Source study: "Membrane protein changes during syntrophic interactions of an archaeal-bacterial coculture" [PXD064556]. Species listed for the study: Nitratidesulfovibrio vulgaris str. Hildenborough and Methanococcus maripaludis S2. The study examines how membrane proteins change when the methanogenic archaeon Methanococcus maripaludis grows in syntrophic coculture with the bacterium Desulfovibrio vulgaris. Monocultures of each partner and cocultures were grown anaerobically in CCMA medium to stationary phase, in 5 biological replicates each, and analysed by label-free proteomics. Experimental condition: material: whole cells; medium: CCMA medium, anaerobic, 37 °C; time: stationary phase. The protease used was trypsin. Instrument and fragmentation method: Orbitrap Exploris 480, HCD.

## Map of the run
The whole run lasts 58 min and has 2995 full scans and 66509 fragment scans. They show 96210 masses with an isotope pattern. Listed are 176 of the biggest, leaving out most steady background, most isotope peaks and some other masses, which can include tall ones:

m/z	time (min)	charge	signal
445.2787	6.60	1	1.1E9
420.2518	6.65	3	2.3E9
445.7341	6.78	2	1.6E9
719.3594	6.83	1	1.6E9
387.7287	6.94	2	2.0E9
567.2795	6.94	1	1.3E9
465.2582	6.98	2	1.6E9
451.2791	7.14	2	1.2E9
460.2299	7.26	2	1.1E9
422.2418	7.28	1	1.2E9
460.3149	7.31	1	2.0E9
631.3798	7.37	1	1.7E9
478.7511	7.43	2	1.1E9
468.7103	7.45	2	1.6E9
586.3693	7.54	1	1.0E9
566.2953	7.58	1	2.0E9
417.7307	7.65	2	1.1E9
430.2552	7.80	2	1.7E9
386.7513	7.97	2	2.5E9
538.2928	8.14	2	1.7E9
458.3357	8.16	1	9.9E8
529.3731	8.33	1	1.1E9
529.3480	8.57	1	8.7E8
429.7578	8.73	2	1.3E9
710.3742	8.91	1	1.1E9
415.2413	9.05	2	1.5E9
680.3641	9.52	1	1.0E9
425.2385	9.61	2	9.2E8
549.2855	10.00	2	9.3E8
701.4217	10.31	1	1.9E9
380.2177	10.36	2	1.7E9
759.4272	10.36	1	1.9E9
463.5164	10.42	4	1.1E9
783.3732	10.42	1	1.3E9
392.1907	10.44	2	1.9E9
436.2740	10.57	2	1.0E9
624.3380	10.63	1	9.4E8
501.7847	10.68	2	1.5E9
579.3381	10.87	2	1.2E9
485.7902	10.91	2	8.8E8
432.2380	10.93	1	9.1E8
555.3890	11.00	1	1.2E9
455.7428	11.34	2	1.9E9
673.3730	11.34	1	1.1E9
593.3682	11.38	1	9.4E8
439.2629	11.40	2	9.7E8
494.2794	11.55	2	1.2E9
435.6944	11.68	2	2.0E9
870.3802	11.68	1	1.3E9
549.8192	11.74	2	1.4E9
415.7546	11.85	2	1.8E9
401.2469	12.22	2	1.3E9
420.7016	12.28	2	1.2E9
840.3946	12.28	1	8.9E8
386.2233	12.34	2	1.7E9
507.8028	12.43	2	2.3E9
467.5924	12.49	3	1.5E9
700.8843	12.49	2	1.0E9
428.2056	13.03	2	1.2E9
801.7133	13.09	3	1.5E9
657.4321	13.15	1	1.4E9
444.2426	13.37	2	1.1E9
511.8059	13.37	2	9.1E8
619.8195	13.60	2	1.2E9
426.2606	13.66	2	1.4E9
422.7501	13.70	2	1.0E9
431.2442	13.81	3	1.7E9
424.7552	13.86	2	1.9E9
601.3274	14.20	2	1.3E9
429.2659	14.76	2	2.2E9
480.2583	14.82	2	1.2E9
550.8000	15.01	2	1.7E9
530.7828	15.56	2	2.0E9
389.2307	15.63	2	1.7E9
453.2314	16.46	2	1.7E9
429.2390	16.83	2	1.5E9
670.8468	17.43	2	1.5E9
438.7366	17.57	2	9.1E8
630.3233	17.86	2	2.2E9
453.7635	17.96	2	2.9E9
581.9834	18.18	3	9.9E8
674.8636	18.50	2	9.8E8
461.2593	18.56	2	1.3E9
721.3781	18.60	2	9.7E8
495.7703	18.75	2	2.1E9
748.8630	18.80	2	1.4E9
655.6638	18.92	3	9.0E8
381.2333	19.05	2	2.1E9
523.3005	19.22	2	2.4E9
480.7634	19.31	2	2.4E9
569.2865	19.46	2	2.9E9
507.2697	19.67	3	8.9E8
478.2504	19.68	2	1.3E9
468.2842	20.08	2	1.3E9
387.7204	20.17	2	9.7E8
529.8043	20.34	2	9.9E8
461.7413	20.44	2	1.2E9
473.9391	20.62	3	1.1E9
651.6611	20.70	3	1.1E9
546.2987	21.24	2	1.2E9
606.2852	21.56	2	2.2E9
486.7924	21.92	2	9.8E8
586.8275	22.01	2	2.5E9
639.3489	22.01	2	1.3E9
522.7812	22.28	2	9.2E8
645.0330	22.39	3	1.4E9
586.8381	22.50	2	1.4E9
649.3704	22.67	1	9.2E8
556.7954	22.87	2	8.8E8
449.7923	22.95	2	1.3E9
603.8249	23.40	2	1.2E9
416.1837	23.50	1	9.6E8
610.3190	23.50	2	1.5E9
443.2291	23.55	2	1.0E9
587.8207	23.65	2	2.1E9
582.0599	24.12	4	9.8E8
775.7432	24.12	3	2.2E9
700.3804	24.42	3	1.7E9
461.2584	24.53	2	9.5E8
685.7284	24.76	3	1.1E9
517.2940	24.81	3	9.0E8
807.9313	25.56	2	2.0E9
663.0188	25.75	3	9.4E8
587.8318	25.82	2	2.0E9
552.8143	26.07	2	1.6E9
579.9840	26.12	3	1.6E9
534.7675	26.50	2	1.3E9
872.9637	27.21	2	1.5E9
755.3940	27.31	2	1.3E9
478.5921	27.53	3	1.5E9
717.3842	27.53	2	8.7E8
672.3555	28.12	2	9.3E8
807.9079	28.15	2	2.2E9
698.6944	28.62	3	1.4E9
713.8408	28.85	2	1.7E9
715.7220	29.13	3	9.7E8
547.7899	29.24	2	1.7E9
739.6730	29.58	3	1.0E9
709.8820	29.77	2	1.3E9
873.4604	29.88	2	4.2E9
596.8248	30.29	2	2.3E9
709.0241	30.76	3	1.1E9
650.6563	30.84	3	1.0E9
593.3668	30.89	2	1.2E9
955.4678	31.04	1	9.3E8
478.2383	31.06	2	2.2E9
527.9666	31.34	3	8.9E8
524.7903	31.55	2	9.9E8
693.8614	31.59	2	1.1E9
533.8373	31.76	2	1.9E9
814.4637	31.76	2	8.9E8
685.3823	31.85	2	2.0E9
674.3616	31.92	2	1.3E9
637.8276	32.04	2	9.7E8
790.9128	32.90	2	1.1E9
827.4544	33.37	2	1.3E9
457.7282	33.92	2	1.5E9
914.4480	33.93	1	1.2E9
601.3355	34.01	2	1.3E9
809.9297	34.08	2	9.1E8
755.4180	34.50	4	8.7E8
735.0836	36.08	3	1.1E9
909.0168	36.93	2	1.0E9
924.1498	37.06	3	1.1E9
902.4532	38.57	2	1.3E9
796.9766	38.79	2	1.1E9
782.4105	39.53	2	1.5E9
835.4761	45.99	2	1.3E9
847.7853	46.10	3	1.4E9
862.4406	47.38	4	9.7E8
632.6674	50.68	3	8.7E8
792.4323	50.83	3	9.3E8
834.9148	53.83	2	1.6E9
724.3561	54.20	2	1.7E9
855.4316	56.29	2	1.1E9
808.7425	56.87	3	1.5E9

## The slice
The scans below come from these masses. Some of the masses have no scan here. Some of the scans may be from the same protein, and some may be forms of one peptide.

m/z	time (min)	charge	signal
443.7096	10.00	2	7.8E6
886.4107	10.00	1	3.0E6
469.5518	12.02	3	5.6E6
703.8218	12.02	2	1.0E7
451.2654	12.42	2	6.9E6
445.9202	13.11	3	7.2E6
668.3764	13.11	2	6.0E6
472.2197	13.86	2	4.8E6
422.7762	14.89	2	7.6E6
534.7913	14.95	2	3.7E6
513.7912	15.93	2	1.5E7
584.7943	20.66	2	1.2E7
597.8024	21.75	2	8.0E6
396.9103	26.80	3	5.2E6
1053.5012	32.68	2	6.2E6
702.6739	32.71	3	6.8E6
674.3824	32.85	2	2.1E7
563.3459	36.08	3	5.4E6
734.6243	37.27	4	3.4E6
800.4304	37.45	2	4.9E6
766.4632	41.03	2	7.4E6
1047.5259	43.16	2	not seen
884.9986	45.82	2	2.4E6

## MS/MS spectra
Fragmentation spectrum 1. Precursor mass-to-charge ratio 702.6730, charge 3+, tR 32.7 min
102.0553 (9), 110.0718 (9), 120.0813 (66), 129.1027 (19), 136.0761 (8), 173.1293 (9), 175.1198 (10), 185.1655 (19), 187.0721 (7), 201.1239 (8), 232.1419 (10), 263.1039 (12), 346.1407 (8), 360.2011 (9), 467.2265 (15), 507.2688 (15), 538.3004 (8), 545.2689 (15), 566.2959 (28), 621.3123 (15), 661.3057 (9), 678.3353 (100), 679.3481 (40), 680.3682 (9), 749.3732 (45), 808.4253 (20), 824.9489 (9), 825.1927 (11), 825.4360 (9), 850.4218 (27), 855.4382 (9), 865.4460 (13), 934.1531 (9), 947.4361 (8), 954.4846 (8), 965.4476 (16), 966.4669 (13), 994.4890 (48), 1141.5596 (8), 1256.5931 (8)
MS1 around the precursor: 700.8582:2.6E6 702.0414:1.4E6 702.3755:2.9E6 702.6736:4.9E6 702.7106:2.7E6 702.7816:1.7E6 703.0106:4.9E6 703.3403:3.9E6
Ion assignments:
y1	175.1198
y2	232.1419
y3	360.2011
y4	507.2688
y5	621.3123
y6	678.3353
y7	749.3732
y8	850.4218
y9	965.4476
b2	201.1239
b4	467.2265
b5	566.2959
b7	808.4253
b8	865.4460
b9	994.4890
b10	1141.5596
b11	1256.5931
y6-NH3	661.3057
y9-H2O	947.4361
a2	173.1293
a5	538.3004
int EG	187.0721
int FD	263.1039
Imm-E	102.0553
Imm-H	110.0718
Imm-F	120.0813
Potential peptides:
1. SLEHVIEGEFDTAGNFQGR [0.99]
Source protein: ATPase, histidine kinase-, DNA gyrase B-, and HSP90-like domain protein (DVU_1747, Q72B89, Nitratidesulfovibrio vulgaris)

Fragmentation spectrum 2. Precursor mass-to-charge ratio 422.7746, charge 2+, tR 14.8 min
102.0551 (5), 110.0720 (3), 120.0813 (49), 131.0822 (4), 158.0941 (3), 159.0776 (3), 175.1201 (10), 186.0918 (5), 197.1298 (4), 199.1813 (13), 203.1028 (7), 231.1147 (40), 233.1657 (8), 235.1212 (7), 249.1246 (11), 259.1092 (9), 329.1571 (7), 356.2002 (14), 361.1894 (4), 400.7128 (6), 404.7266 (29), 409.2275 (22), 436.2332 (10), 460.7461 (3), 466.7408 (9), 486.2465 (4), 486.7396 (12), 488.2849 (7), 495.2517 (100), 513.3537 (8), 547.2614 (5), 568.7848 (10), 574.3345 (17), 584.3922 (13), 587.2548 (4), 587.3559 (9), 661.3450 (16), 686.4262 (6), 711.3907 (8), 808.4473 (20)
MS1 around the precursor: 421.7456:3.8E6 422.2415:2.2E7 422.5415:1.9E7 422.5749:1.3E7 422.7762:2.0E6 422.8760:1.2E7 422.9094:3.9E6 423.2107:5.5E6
Ion assignments:
y4	513.3537
y5	584.3922
a2	233.1657
Imm-F	120.0813
Potential peptides:
1. FLAPLRK [0.90]
Source protein: ATPase, histidine kinase-, DNA gyrase B-, and HSP90-like domain protein (DVU_1747, Q72B89, Nitratidesulfovibrio vulgaris)

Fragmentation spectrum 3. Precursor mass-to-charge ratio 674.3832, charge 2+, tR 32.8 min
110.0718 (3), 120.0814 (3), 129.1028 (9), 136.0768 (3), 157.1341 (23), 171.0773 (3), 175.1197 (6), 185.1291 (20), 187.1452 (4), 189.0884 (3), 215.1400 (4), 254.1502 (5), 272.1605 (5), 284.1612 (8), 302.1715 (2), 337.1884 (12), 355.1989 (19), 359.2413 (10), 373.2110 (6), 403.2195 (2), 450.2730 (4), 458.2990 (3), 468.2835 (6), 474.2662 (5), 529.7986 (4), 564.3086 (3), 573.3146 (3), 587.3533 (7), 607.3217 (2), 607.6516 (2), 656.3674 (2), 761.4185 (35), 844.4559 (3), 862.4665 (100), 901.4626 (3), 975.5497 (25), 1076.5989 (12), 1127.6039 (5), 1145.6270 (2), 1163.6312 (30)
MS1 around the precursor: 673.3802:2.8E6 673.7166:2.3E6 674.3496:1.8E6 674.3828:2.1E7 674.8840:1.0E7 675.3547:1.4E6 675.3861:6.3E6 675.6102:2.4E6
Ion assignments:
y1	175.1197
y3	359.2413
y4	474.2662
y5	587.3533
y8	862.4665
y9	975.5497
y10	1076.5989
y11	1163.6312
b2	185.1291
b3	272.1605
b4	373.2110
y8-H2O	844.4559
y10-H2O 2+	529.7986
y11-H2O	1145.6270
y11-H2O 2+	573.3146
b3-H2O	254.1502
b4-H2O	355.1989
b5-H2O	468.2835
b7-H2O	656.3674
a2	157.1341
int ST-H2O	171.0773
int TI-CO	187.1452
int ST	189.0884
int TI	215.1400
int LST-H2O	284.1612
int LST	302.1715
int STIT	403.2195
Potential peptides:
1. ALSTITSSLDALR [0.99]
Source protein: ATPase, histidine kinase-, DNA gyrase B-, and HSP90-like domain protein (DVU_1747, Q72B89, Nitratidesulfovibrio vulgaris)

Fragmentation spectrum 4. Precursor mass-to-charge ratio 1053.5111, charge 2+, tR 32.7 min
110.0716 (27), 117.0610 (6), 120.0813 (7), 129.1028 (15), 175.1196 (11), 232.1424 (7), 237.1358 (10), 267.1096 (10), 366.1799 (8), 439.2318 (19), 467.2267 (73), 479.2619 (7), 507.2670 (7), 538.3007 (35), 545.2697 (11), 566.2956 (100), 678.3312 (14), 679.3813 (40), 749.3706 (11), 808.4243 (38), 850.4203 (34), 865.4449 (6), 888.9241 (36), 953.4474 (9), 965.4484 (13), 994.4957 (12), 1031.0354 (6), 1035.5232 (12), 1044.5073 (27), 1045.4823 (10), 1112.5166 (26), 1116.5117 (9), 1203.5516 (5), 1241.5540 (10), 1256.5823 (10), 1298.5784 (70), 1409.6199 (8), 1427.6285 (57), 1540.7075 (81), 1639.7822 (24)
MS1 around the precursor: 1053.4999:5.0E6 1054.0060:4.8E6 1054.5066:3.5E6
Same neutral mass as scan 1, in a different charge state and at about the same time. Recurring here: scan 1's b11, y1, y2, y4, y6, y7, y8 and y9.
Ion assignments:
y1	175.1196
y2	232.1424
y4	507.2670
y6	678.3312
y7	749.3706
y8	850.4203
y9	965.4484
y10	1112.5166
y11	1241.5540
y12	1298.5784
y13	1427.6285
y14	1540.7075
y15	1639.7822
y16 2+	888.9241
y17 2+	953.4474
b4	467.2267
b5	566.2956
b6	679.3813
b7	808.4243
b8	865.4449
b9	994.4957
b11	1256.5823
y13-H2O	1409.6199
a4	439.2318
a5	538.3007
precursor-H2O 2+	1044.5073
int HV	237.1358
int EH	267.1096
int EHV	366.1799
int LEHV	479.2619
Imm-H	110.0716
Imm-F	120.0813
Potential peptides:
1. SLEHVIEGEFDTAGNFQGR [0.99]
Source protein: ATPase, histidine kinase-, DNA gyrase B-, and HSP90-like domain protein (DVU_1747, Q72B89, Nitratidesulfovibrio vulgaris)

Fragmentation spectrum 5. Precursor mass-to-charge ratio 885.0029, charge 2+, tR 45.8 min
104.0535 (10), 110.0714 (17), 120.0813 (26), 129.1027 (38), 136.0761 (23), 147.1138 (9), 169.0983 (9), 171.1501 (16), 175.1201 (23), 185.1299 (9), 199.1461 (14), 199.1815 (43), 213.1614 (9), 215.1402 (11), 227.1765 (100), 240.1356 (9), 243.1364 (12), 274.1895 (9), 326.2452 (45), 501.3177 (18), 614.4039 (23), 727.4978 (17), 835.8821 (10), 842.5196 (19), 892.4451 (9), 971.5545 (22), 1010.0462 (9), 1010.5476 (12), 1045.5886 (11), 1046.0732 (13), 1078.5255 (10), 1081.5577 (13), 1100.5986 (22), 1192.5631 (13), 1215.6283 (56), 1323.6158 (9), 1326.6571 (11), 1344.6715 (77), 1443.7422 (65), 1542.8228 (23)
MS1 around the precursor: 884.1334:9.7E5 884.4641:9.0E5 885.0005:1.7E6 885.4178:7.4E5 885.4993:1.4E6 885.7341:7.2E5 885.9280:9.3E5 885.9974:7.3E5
Ion assignments:
y1	175.1201
y2	274.1895
y4	501.3177
y5	614.4039
y7	842.5196
y8	971.5545
y9	1100.5986
y10	1215.6283
y11	1344.6715
y12	1443.7422
y13	1542.8228
b2	227.1765
b3	326.2452
y11-H2O	1326.6571
a2	199.1815
int VV-CO	171.1501
int VV	199.1461
int LV	213.1614
Potential peptides:
1. ILVVEDEEDILNLVR [0.90]
Source protein: Response regulator receiver (MMP1304, Q6LXP5, Methanococcus maripaludis)
Likely co-fragmented peptide: VPSYMNWDALGVMMR (2+, m/z 885.42): y8 892.4451, y9 1078.5255, y10 1192.5631, y11 1323.6158

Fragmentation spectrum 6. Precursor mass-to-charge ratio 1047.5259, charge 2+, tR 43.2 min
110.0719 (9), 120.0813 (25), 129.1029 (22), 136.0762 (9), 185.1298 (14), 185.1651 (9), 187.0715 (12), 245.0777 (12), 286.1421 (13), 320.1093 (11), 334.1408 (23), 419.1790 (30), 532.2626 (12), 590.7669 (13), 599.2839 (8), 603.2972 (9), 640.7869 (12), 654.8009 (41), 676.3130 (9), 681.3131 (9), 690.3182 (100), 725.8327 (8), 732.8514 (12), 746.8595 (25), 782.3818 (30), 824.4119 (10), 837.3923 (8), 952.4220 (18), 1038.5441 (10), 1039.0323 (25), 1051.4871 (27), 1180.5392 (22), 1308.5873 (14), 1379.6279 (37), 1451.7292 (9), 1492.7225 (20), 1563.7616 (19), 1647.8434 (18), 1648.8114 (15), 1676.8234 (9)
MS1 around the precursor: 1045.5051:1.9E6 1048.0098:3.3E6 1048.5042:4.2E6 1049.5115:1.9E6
Ion assignments:
y12	1451.7292
y14	1647.8434
y14 2+	824.4119
b2	187.0715
b3	334.1408
Imm-F	120.0813
Potential peptides:
1. ADFIPVSSEEVFDIQELR [0.60]
Source protein: ATPase, histidine kinase-, DNA gyrase B-, and HSP90-like domain protein (DVU_1747, Q72B89, Nitratidesulfovibrio vulgaris), if the peptide is right
Likely co-fragmented peptide: GLVHEDWDVEQAIAIVGED (2+, m/z 1048.01): y3 320.1093, y4 419.1790, y5 532.2626, y6 603.2972, b7 837.3923, b8 952.4220, b9 1051.4871, b11 1308.5873, b12 1379.6279, b15 1676.8234

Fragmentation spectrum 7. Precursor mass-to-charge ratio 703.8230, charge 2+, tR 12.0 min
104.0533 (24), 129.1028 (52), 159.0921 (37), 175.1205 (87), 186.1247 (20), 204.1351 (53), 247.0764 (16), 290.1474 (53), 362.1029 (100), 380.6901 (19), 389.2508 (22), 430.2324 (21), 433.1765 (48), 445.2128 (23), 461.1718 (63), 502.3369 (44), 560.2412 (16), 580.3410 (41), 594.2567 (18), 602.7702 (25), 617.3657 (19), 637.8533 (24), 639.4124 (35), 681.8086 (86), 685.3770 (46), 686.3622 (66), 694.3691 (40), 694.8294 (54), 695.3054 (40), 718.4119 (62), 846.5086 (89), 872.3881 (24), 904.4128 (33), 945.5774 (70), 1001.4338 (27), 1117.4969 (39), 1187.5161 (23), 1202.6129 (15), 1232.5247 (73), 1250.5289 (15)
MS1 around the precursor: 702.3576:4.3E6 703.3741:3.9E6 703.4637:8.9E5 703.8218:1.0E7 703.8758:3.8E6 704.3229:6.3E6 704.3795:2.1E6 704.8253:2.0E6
Ion assignments:
y1	175.1205
y2	290.1474
y6 2+	380.6901
y7 2+	445.2128
y9 2+	602.7702
b9	1117.4969
b10	1232.5247
y7-NH3	872.3881
y8-NH3	1001.4338
y9-NH3	1187.5161
y9-NH3 2+	594.2567
precursor-NH3 2+	695.3054
Imm-W	159.0921
Potential peptides:
1. TTWEENAREDR [0.99]
Source protein: ATPase, histidine kinase-, DNA gyrase B-, and HSP90-like domain protein (DVU_1747, Q72B89, Nitratidesulfovibrio vulgaris)
Likely co-fragmented peptide: MDDVVKTDIGKGK (2+, m/z 703.37): y2 204.1351, b2 247.0764, b3 362.1029, y4 389.2508, b4 461.1718, y5 502.3369, b5 560.2412, y6 617.3657, y7 718.4119, y8 846.5086, b8 904.4128, y9 945.5774, b11 1202.6129

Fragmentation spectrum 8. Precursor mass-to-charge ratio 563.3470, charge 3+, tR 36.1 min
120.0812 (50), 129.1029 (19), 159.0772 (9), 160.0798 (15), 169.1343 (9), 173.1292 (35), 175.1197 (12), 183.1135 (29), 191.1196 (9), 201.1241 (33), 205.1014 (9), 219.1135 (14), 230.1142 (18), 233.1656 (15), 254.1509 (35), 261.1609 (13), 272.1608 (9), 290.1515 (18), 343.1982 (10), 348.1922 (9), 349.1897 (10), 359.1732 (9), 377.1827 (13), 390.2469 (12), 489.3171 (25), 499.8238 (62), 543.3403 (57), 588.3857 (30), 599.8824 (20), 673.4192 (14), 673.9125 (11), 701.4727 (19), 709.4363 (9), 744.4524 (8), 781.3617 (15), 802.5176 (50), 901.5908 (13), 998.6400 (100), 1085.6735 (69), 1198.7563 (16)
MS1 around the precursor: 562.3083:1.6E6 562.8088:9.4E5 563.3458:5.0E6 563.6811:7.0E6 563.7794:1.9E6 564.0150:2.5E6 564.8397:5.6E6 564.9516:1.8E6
Ion assignments:
y1	175.1197
y3	390.2469
y4	489.3171
y5	588.3857
y6	701.4727
y7	802.5176
y8	901.5908
y9	998.6400
y9 2+	499.8238
y10	1085.6735
y10 2+	543.3403
y11	1198.7563
y11 2+	599.8824
y12 2+	673.4192
y14 2+	744.4524
b2	201.1241
b3	272.1608
b4	343.1982
b2-H2O	183.1135
b3-H2O	254.1509
a2	173.1292
int SA	159.0772
int AF-CO	191.1196
int AF	219.1135
int SAA	230.1142
int FL-CO	233.1656
int FL	261.1609
int AAF	290.1515
int FLS	348.1922
int SAAF	377.1827
Imm-F	120.0812
Potential peptides:
1. LSAAFLSPVTLVVSKR [0.99]
Source protein: ATPase, histidine kinase-, DNA gyrase B-, and HSP90-like domain protein (DVU_1747, Q72B89, Nitratidesulfovibrio vulgaris)

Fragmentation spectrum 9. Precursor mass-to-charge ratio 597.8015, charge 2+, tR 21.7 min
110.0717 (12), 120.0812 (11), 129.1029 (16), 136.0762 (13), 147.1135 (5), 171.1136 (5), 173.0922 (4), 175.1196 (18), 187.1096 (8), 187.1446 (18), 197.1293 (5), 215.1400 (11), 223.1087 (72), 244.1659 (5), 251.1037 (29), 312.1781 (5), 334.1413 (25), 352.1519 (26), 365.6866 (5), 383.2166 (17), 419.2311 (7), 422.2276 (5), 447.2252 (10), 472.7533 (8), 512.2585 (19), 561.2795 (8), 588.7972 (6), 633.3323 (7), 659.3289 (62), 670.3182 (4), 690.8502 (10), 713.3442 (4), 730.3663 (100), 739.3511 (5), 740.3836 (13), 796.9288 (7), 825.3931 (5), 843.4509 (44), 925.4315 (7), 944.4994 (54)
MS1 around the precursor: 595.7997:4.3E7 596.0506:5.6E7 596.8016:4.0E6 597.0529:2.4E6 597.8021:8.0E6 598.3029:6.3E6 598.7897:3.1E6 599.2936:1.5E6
Ion assignments:
y1	175.1196
y2	312.1781
y3	383.2166
y4	512.2585
y5	659.3289
y6	730.3663
y6 2+	365.6866
y7	843.4509
y7 2+	422.2276
y8	944.4994
y8 2+	472.7533
b2	251.1037
b3	352.1519
y6-NH3	713.3442
b3-H2O	334.1413
b4-H2O	447.2252
a2	223.1087
precursor-H2O 2+	588.7972
int TL-CO	187.1446
int TL-H2O	197.1293
int TL	215.1400
Imm-H	110.0717
Imm-F	120.0812
Imm-Y	136.0762
Potential peptides:
1. SYTLAFEAHR [0.99]
Source protein: ATPase, histidine kinase-, DNA gyrase B-, and HSP90-like domain protein (DVU_1747, Q72B89, Nitratidesulfovibrio vulgaris)

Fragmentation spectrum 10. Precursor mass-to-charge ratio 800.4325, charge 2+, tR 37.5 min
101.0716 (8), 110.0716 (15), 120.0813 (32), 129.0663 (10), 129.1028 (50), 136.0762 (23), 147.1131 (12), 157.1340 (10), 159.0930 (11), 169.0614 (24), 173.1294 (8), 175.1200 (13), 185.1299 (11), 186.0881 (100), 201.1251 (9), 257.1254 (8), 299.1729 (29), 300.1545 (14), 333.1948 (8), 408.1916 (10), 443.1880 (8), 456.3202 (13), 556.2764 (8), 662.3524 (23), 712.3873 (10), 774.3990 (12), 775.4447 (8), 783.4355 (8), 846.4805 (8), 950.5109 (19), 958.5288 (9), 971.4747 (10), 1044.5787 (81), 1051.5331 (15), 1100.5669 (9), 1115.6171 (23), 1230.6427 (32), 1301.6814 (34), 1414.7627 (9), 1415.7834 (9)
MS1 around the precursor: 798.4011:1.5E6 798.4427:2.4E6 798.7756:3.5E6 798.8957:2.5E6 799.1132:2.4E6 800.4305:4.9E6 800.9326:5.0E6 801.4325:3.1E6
Ion assignments:
y1	147.1131
y2	333.1948
y5	662.3524
y6	775.4447
y7	846.4805
y9	1044.5787
y10	1115.6171
y11	1230.6427
y12	1301.6814
y13	1414.7627
b2	186.0881
b3	299.1729
b6	556.2764
y1-H2O	129.1028
b2-NH3	169.0614
int IA-CO	157.1340
int IS-CO	173.1294
int IA	185.1299
int IS	201.1251
int IAD	300.1545
Imm-Q	101.0716
Imm-W	159.0930
Potential peptides:
1. GQIADAPTAISELWK [0.99]
Source protein: ATPase, histidine kinase-, DNA gyrase B-, and HSP90-like domain protein (DVU_1747, Q72B89, Nitratidesulfovibrio vulgaris)

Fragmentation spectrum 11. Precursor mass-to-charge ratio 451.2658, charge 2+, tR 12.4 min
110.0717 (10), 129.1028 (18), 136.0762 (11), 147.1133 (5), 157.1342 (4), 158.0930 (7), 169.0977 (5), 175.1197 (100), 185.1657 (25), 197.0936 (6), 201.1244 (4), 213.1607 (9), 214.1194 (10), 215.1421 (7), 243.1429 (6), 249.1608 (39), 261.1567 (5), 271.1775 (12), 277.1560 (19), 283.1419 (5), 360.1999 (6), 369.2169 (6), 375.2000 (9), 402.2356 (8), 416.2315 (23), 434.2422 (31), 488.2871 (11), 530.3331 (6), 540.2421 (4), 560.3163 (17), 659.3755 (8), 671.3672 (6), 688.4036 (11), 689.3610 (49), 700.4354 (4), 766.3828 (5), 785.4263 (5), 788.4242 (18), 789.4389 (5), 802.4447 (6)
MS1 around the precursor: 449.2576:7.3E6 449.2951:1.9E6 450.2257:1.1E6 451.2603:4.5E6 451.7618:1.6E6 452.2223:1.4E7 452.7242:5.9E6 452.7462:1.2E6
Ion assignments:
y2	261.1567
y3	375.2000
y4	488.2871
y6	688.4036
y7	802.4447
b2	214.1194
b2-NH3	197.0936
b3-H2O	283.1419
Potential peptides:
1. VNSILNKN [0.90]
Source protein: Response regulator receiver (MMP1304, Q6LXP5, Methanococcus maripaludis)

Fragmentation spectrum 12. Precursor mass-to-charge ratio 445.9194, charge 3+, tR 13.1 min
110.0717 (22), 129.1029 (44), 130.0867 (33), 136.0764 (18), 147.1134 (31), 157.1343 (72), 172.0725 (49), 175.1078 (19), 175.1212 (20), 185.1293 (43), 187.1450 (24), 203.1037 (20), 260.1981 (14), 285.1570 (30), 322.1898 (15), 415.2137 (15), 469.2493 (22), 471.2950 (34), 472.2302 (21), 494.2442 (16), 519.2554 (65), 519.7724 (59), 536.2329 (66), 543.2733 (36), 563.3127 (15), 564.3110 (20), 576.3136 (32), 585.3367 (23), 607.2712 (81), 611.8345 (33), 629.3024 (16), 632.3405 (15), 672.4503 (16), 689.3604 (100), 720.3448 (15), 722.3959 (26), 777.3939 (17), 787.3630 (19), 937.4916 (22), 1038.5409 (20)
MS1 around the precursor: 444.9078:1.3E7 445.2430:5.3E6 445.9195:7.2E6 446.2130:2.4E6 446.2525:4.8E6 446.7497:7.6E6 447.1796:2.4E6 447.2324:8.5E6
Ion assignments:
y1	147.1134
y2	260.1981
y4	471.2950
y5	585.3367
y6	722.3959
y8	937.4916
y8 2+	469.2493
y9	1038.5409
y9 2+	519.7724
y10 2+	576.3136
y11 2+	611.8345
b2	185.1293
y1-H2O	129.1029
y1-NH3	130.0867
a2	157.1343
Imm-H	110.0717
Potential peptides:
1. LAITSQHNPNLK [0.99]
Source protein: ATPase, histidine kinase-, DNA gyrase B-, and HSP90-like domain protein (DVU_1747, Q72B89, Nitratidesulfovibrio vulgaris)

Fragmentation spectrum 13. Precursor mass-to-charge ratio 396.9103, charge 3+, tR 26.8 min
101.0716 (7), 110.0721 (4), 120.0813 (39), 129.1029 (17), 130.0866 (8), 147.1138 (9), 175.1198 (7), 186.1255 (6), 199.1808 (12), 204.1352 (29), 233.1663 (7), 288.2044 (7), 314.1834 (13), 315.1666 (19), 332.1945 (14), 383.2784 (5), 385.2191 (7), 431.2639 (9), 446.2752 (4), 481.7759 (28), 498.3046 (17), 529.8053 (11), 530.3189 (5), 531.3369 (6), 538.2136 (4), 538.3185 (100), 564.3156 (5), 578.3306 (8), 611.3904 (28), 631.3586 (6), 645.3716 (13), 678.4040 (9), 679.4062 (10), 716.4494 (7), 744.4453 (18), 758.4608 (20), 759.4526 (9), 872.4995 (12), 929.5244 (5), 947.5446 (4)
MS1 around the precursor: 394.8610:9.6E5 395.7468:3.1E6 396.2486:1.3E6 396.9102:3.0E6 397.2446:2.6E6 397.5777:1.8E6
Ion assignments:
y1	147.1138
y2	204.1352
y3	332.1945
y4	431.2639
y5	578.3306
y8 2+	481.7759
y9 2+	538.3185
b3	383.2784
b5	611.3904
b6	758.4608
y1-H2O	129.1029
y1-NH3	130.0866
y2-H2O	186.1255
y3-H2O	314.1834
y3-NH3	315.1666
y9-NH3 2+	529.8053
a2	199.1808
int RLD	385.2191
int IRLD	498.3046
Imm-Q	101.0716
Imm-F	120.0813
Potential peptides:
1. IIRLDFVQGK [0.99]
Source protein: ATPase, histidine kinase-, DNA gyrase B-, and HSP90-like domain protein (DVU_1747, Q72B89, Nitratidesulfovibrio vulgaris)

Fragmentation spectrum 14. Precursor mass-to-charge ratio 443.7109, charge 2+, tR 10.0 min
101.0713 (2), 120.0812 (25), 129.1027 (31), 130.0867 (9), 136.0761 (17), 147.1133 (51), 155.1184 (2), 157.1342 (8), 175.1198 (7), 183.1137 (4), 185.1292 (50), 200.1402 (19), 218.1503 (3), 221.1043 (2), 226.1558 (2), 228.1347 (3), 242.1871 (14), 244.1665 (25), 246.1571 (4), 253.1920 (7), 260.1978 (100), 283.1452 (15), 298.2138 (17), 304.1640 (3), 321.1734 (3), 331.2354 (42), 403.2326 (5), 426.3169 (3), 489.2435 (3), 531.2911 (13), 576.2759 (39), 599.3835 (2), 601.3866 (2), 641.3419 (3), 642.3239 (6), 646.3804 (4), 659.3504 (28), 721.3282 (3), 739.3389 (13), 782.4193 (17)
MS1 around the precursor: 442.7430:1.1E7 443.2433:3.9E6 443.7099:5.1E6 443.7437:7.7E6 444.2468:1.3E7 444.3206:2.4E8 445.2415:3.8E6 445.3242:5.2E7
Ion assignments:
y1	175.1198
y2	246.1571
y4	489.2435
y5	576.2759
y6	739.3389
y6-H2O	721.3282
a2	283.1452
Imm-F	120.0812
Imm-Y	136.0761
Potential peptides:
1. FYSNEAR [0.99]
Source protein: ATPase, histidine kinase-, DNA gyrase B-, and HSP90-like domain protein (DVU_1747, Q72B89, Nitratidesulfovibrio vulgaris)

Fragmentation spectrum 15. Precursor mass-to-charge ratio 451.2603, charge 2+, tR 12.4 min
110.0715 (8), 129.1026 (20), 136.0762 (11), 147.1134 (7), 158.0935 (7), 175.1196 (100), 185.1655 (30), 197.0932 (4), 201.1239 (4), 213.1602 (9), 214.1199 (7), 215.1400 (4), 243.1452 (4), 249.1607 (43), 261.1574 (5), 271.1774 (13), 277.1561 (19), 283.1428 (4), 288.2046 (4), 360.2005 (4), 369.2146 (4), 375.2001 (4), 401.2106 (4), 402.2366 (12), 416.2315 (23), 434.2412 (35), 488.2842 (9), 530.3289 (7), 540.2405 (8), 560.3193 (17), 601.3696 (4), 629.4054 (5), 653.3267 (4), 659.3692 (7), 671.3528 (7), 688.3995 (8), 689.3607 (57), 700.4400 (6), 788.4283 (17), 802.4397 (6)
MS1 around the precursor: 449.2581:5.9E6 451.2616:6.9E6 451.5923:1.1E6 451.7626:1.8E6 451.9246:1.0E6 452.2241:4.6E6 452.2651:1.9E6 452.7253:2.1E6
The same precursor as scan 11 and at about the same time. Shared peaks include scan 11's b2, y2, y3, y4, y6 and y7.
Ion assignments:
y2	261.1574
y3	375.2001
y4	488.2842
y5	601.3696
y6	688.3995
y7	802.4397
b2	214.1199
y2-H2O	243.1452
b2-NH3	197.0932
b3-H2O	283.1428
Potential peptides:
1. VNSILNKN [0.90]
Source protein: Response regulator receiver (MMP1304, Q6LXP5, Methanococcus maripaludis)
Likely co-fragmented peptide: IVESIANR (2+, m/z 451.26): y1 175.1196, b2 213.1602, y3 360.2005, y5 560.3193, y6 689.3607, y7 788.4283

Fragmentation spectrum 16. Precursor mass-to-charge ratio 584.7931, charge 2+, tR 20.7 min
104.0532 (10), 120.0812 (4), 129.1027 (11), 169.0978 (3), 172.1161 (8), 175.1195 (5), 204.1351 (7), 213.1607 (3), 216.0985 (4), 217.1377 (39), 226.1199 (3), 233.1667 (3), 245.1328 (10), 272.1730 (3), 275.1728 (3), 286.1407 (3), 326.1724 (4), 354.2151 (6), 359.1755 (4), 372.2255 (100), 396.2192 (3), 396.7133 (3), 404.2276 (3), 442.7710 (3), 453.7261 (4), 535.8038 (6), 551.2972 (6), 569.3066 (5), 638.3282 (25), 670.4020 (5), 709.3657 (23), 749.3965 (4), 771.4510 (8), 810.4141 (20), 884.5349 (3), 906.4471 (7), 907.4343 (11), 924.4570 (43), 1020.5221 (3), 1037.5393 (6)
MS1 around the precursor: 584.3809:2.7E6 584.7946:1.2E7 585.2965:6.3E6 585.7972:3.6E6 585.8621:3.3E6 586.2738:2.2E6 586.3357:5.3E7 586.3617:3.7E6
Ion assignments:
y1	175.1195
y3	404.2276
y4	551.2972
y5	638.3282
y6	709.3657
y7	810.4141
y8	924.4570
y9	1037.5393
b2	245.1328
b3	359.1755
y8-H2O	906.4471
y8-NH3	907.4343
y8-H2O 2+	453.7261
y9-NH3	1020.5221
a2	217.1377
int NT	216.0985
Imm-M	104.0532
Imm-F	120.0812
Potential peptides:
1. MLNTASFQTR [0.99]
Source protein: ATPase, histidine kinase-, DNA gyrase B-, and HSP90-like domain protein (DVU_1747, Q72B89, Nitratidesulfovibrio vulgaris)

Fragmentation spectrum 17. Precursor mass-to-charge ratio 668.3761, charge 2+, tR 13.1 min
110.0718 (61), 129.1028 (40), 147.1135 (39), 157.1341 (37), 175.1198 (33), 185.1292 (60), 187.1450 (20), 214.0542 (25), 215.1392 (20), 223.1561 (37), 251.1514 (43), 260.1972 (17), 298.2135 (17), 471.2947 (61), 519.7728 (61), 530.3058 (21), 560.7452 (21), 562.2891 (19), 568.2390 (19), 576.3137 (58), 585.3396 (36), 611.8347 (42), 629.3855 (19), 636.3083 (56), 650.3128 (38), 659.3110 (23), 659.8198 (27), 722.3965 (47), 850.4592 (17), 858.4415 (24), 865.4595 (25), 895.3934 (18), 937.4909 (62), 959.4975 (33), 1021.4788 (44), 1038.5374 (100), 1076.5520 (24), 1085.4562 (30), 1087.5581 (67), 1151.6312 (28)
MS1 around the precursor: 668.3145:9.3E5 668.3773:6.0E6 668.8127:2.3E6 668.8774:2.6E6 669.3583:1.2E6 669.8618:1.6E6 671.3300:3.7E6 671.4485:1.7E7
The same neutral mass as scan 12, in a different charge state and at about the same time. Recurring here: that scan's y4, y5, y6, y8, y9, y9 2+, y10 2+ and y11 2+.
Ion assignments:
y1	147.1135
y2	260.1972
y4	471.2947
y5	585.3396
y6	722.3965
y7	850.4592
y8	937.4909
y9	1038.5374
y9 2+	519.7728
y10	1151.6312
y10 2+	576.3137
y11 2+	611.8347
b2	185.1292
b3	298.2135
b8	865.4595
b10	1076.5520
y1-H2O	129.1028
a2	157.1341
int IT-CO	187.1450
int IT	215.1392
Imm-H	110.0718
Potential peptides:
1. LAITSQHNPNLK [0.99]
Source protein: ATPase, histidine kinase-, DNA gyrase B-, and HSP90-like domain protein (DVU_1747, Q72B89, Nitratidesulfovibrio vulgaris)

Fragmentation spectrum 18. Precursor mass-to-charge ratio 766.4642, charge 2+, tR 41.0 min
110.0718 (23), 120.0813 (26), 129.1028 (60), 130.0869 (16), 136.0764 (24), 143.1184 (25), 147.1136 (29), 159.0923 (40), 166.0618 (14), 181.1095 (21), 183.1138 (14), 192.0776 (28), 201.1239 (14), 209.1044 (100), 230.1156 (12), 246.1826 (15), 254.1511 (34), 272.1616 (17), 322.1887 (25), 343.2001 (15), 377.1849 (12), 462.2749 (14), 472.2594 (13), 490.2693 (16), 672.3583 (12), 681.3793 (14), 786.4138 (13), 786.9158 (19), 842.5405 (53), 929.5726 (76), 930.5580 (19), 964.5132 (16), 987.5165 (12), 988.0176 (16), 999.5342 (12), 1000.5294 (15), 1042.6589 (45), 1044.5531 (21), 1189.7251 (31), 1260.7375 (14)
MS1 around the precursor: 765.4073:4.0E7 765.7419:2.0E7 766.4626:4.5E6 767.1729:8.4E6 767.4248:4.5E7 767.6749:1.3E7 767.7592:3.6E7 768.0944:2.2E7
Against scan 8, this peptide measures about 156.11 Da lighter. The peaks in common include scan 8's b2, b3 and b4. Moved by the same mass: that scan's y9 to 842.5405 (y8 here), y10 to 929.5726 (y9 here), y11 to 1042.6589 (y10 here).
Ion assignments:
y1	147.1136
y8	842.5405
y9	929.5726
y10	1042.6589
y11	1189.7251
b2	201.1239
b3	272.1616
b4	343.2001
b5	490.2693
y1-H2O	129.1028
y1-NH3	130.0869
b2-H2O	183.1138
b3-H2O	254.1511
b5-H2O	472.2594
a5	462.2749
int SAA	230.1156
int SAAF	377.1849
Imm-F	120.0813
Potential peptides:
1. LSAAFLSPVTLVVSK [0.98]
Source protein: ATPase, histidine kinase-, DNA gyrase B-, and HSP90-like domain protein (DVU_1747, Q72B89, Nitratidesulfovibrio vulgaris)

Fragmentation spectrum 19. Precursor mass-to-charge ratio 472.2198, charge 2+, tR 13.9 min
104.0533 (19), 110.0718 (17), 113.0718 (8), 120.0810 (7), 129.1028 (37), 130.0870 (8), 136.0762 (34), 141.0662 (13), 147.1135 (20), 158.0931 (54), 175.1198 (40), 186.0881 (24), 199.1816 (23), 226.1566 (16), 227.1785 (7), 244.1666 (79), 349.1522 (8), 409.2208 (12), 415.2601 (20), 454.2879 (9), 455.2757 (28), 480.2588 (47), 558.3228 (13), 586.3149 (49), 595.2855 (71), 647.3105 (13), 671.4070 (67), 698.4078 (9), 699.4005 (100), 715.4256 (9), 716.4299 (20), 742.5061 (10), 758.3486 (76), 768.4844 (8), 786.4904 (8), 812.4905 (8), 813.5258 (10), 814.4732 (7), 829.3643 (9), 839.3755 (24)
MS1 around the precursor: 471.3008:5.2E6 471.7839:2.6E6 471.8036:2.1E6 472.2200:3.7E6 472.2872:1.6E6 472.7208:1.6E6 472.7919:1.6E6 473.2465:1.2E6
Ion assignments:
y1	175.1198
y3	409.2208
y4	480.2588
y5	595.2855
y6	758.3486
b2	186.0881
b3	349.1522
a2	158.0931
Imm-Y	136.0762
Potential peptides:
1. NAYDAYAR [0.99]
Source protein: ATPase, histidine kinase-, DNA gyrase B-, and HSP90-like domain protein (DVU_1747, Q72B89, Nitratidesulfovibrio vulgaris)

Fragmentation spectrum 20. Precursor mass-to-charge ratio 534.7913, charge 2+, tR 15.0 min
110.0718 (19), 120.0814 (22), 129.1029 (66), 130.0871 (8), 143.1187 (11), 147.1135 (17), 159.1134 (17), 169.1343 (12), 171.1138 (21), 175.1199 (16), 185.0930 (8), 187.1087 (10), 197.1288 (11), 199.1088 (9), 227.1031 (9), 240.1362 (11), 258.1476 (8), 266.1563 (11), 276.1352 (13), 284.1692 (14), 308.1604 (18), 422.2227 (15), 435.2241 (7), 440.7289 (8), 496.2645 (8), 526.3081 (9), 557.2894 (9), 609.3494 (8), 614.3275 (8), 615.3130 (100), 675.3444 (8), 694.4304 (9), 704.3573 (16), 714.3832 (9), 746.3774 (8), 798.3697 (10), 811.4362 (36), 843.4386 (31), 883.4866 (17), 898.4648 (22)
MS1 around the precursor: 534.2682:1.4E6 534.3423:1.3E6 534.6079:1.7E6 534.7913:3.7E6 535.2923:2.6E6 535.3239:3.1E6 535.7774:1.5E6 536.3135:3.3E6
Ion assignments:
y1	175.1199
y5	615.3130
y5 2+	308.1604
y6	714.3832
y7	811.4362
y8	898.4648
b2	171.1138
b3	258.1476
y8-H2O 2+	440.7289
b3-H2O	240.1362
a2	143.1187
Potential peptides:
1. VASPVPVEDR [0.99]
Source protein: ATPase, histidine kinase-, DNA gyrase B-, and HSP90-like domain protein (DVU_1747, Q72B89, Nitratidesulfovibrio vulgaris)

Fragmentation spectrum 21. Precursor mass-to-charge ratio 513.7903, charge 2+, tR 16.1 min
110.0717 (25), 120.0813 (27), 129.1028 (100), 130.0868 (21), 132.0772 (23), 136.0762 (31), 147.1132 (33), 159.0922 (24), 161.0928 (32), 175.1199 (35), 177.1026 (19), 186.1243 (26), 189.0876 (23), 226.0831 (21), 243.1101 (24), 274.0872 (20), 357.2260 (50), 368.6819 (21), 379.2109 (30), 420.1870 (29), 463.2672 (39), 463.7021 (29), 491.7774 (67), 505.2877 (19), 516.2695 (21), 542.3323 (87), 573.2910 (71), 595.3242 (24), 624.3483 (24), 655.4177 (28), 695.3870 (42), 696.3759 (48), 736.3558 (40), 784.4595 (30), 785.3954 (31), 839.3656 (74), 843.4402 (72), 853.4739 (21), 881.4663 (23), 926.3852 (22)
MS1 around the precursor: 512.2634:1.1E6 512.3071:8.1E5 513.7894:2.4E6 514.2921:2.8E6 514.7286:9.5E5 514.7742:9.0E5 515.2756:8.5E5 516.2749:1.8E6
Ion assignments:
y1	147.1132
y5	542.3323
y6	655.4177
y7	784.4595
b2	243.1101
y1-H2O	129.1028
y1-NH3	130.0868
b2-NH3	226.0831
Potential peptides:
1. NQELPGIQK [0.90]
Source protein: ATPase, histidine kinase-, DNA gyrase B-, and HSP90-like domain protein (DVU_1747, Q72B89, Nitratidesulfovibrio vulgaris)

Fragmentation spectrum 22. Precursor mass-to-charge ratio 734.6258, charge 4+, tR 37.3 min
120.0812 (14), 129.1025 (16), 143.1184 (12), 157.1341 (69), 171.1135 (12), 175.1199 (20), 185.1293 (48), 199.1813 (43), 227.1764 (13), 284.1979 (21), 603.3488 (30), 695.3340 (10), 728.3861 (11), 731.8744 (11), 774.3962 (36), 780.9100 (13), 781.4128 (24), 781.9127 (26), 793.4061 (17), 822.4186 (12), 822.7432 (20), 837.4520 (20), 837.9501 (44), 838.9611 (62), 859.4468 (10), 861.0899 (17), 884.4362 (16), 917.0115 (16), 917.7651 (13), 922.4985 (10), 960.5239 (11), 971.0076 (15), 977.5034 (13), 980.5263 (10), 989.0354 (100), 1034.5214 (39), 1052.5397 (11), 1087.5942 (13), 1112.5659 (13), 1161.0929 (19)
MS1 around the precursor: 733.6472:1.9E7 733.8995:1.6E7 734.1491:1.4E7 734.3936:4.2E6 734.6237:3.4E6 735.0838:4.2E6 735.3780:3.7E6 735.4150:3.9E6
Ion assignments:
y1	175.1199
y8	1087.5942
y16 2+	1034.5214
y18 2+	1112.5659
y19 2+	1161.0929
y19 3+	774.3962
y20 3+	793.4061
y21 3+	822.4186
y23 3+	884.4362
b2	185.1293
b3	284.1979
a2	157.1341
Imm-F	120.0812
Potential peptides:
1. AIVADSGPGVDEDDQKHLFELFFTKR picked at isotope +1 [0.90]
Source protein: ATPase, histidine kinase-, DNA gyrase B-, and HSP90-like domain protein (DVU_1747, Q72B89, Nitratidesulfovibrio vulgaris)

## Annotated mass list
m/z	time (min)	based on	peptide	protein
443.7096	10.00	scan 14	FYSNEAR	ATPase, histidine kinase-, DNA gyrase B-, and HSP90-like domain protein (Q72B89)
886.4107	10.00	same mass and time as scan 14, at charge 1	FYSNEAR	ATPase, histidine kinase-, DNA gyrase B-, and HSP90-like domain protein (Q72B89)
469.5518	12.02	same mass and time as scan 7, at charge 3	TTWEENAREDR	ATPase, histidine kinase-, DNA gyrase B-, and HSP90-like domain protein (Q72B89)
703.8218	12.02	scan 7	TTWEENAREDR	ATPase, histidine kinase-, DNA gyrase B-, and HSP90-like domain protein (Q72B89)
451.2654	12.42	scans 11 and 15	VNSILNKN	Response regulator receiver (Q6LXP5)
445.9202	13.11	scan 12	LAITSQHNPNLK	ATPase, histidine kinase-, DNA gyrase B-, and HSP90-like domain protein (Q72B89)
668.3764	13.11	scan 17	LAITSQHNPNLK	ATPase, histidine kinase-, DNA gyrase B-, and HSP90-like domain protein (Q72B89)
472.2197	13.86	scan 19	NAYDAYAR	ATPase, histidine kinase-, DNA gyrase B-, and HSP90-like domain protein (Q72B89)
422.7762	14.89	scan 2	FLAPLRK	ATPase, histidine kinase-, DNA gyrase B-, and HSP90-like domain protein (Q72B89)
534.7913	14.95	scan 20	VASPVPVEDR	ATPase, histidine kinase-, DNA gyrase B-, and HSP90-like domain protein (Q72B89)
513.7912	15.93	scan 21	NQELPGIQK	ATPase, histidine kinase-, DNA gyrase B-, and HSP90-like domain protein (Q72B89)
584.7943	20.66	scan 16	MLNTASFQTR	ATPase, histidine kinase-, DNA gyrase B-, and HSP90-like domain protein (Q72B89)
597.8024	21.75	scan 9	SYTLAFEAHR	ATPase, histidine kinase-, DNA gyrase B-, and HSP90-like domain protein (Q72B89)
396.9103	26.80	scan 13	IIRLDFVQGK	ATPase, histidine kinase-, DNA gyrase B-, and HSP90-like domain protein (Q72B89)
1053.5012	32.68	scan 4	SLEHVIEGEFDTAGNFQGR	ATPase, histidine kinase-, DNA gyrase B-, and HSP90-like domain protein (Q72B89)
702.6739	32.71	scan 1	SLEHVIEGEFDTAGNFQGR	ATPase, histidine kinase-, DNA gyrase B-, and HSP90-like domain protein (Q72B89)
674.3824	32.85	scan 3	ALSTITSSLDALR	ATPase, histidine kinase-, DNA gyrase B-, and HSP90-like domain protein (Q72B89)
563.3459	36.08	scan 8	LSAAFLSPVTLVVSKR	ATPase, histidine kinase-, DNA gyrase B-, and HSP90-like domain protein (Q72B89)
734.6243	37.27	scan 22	AIVADSGPGVDEDDQKHLFELFFTKR picked at isotope +1	ATPase, histidine kinase-, DNA gyrase B-, and HSP90-like domain protein (Q72B89)
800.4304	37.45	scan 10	GQIADAPTAISELWK	ATPase, histidine kinase-, DNA gyrase B-, and HSP90-like domain protein (Q72B89)
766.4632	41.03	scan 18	LSAAFLSPVTLVVSK	ATPase, histidine kinase-, DNA gyrase B-, and HSP90-like domain protein (Q72B89)
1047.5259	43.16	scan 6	ADFIPVSSEEVFDIQELR (uncertain)	ATPase, histidine kinase-, DNA gyrase B-, and HSP90-like domain protein (Q72B89), if the peptide is right
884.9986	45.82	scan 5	ILVVEDEEDILNLVR	Response regulator receiver (Q6LXP5)

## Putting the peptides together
- Scans 1, 2, 3, 4, 7, 8, 9, 10, 12, 13, 14, 16, 17, 18, 19, 20, 21 and 22: 16 peptides of ATPase, histidine kinase-, DNA gyrase B-, and HSP90-like domain protein (DVU_1747, Q72B89, Nitratidesulfovibrio vulgaris). These scans cover residues 1-10, 20-42, 83-92, 109-124, 327-345, 453-464, 505-513, 644-650, 658-681, 800-809, 817-823 and 896-931 of its 981 residues. Scan 6 may belong here too.
- Scans 5, 11 and 15: 2 peptides of Response regulator receiver (MMP1304, Q6LXP5, Methanococcus maripaludis). These scans cover residues 4-18 and 112-119 of its 119 residues.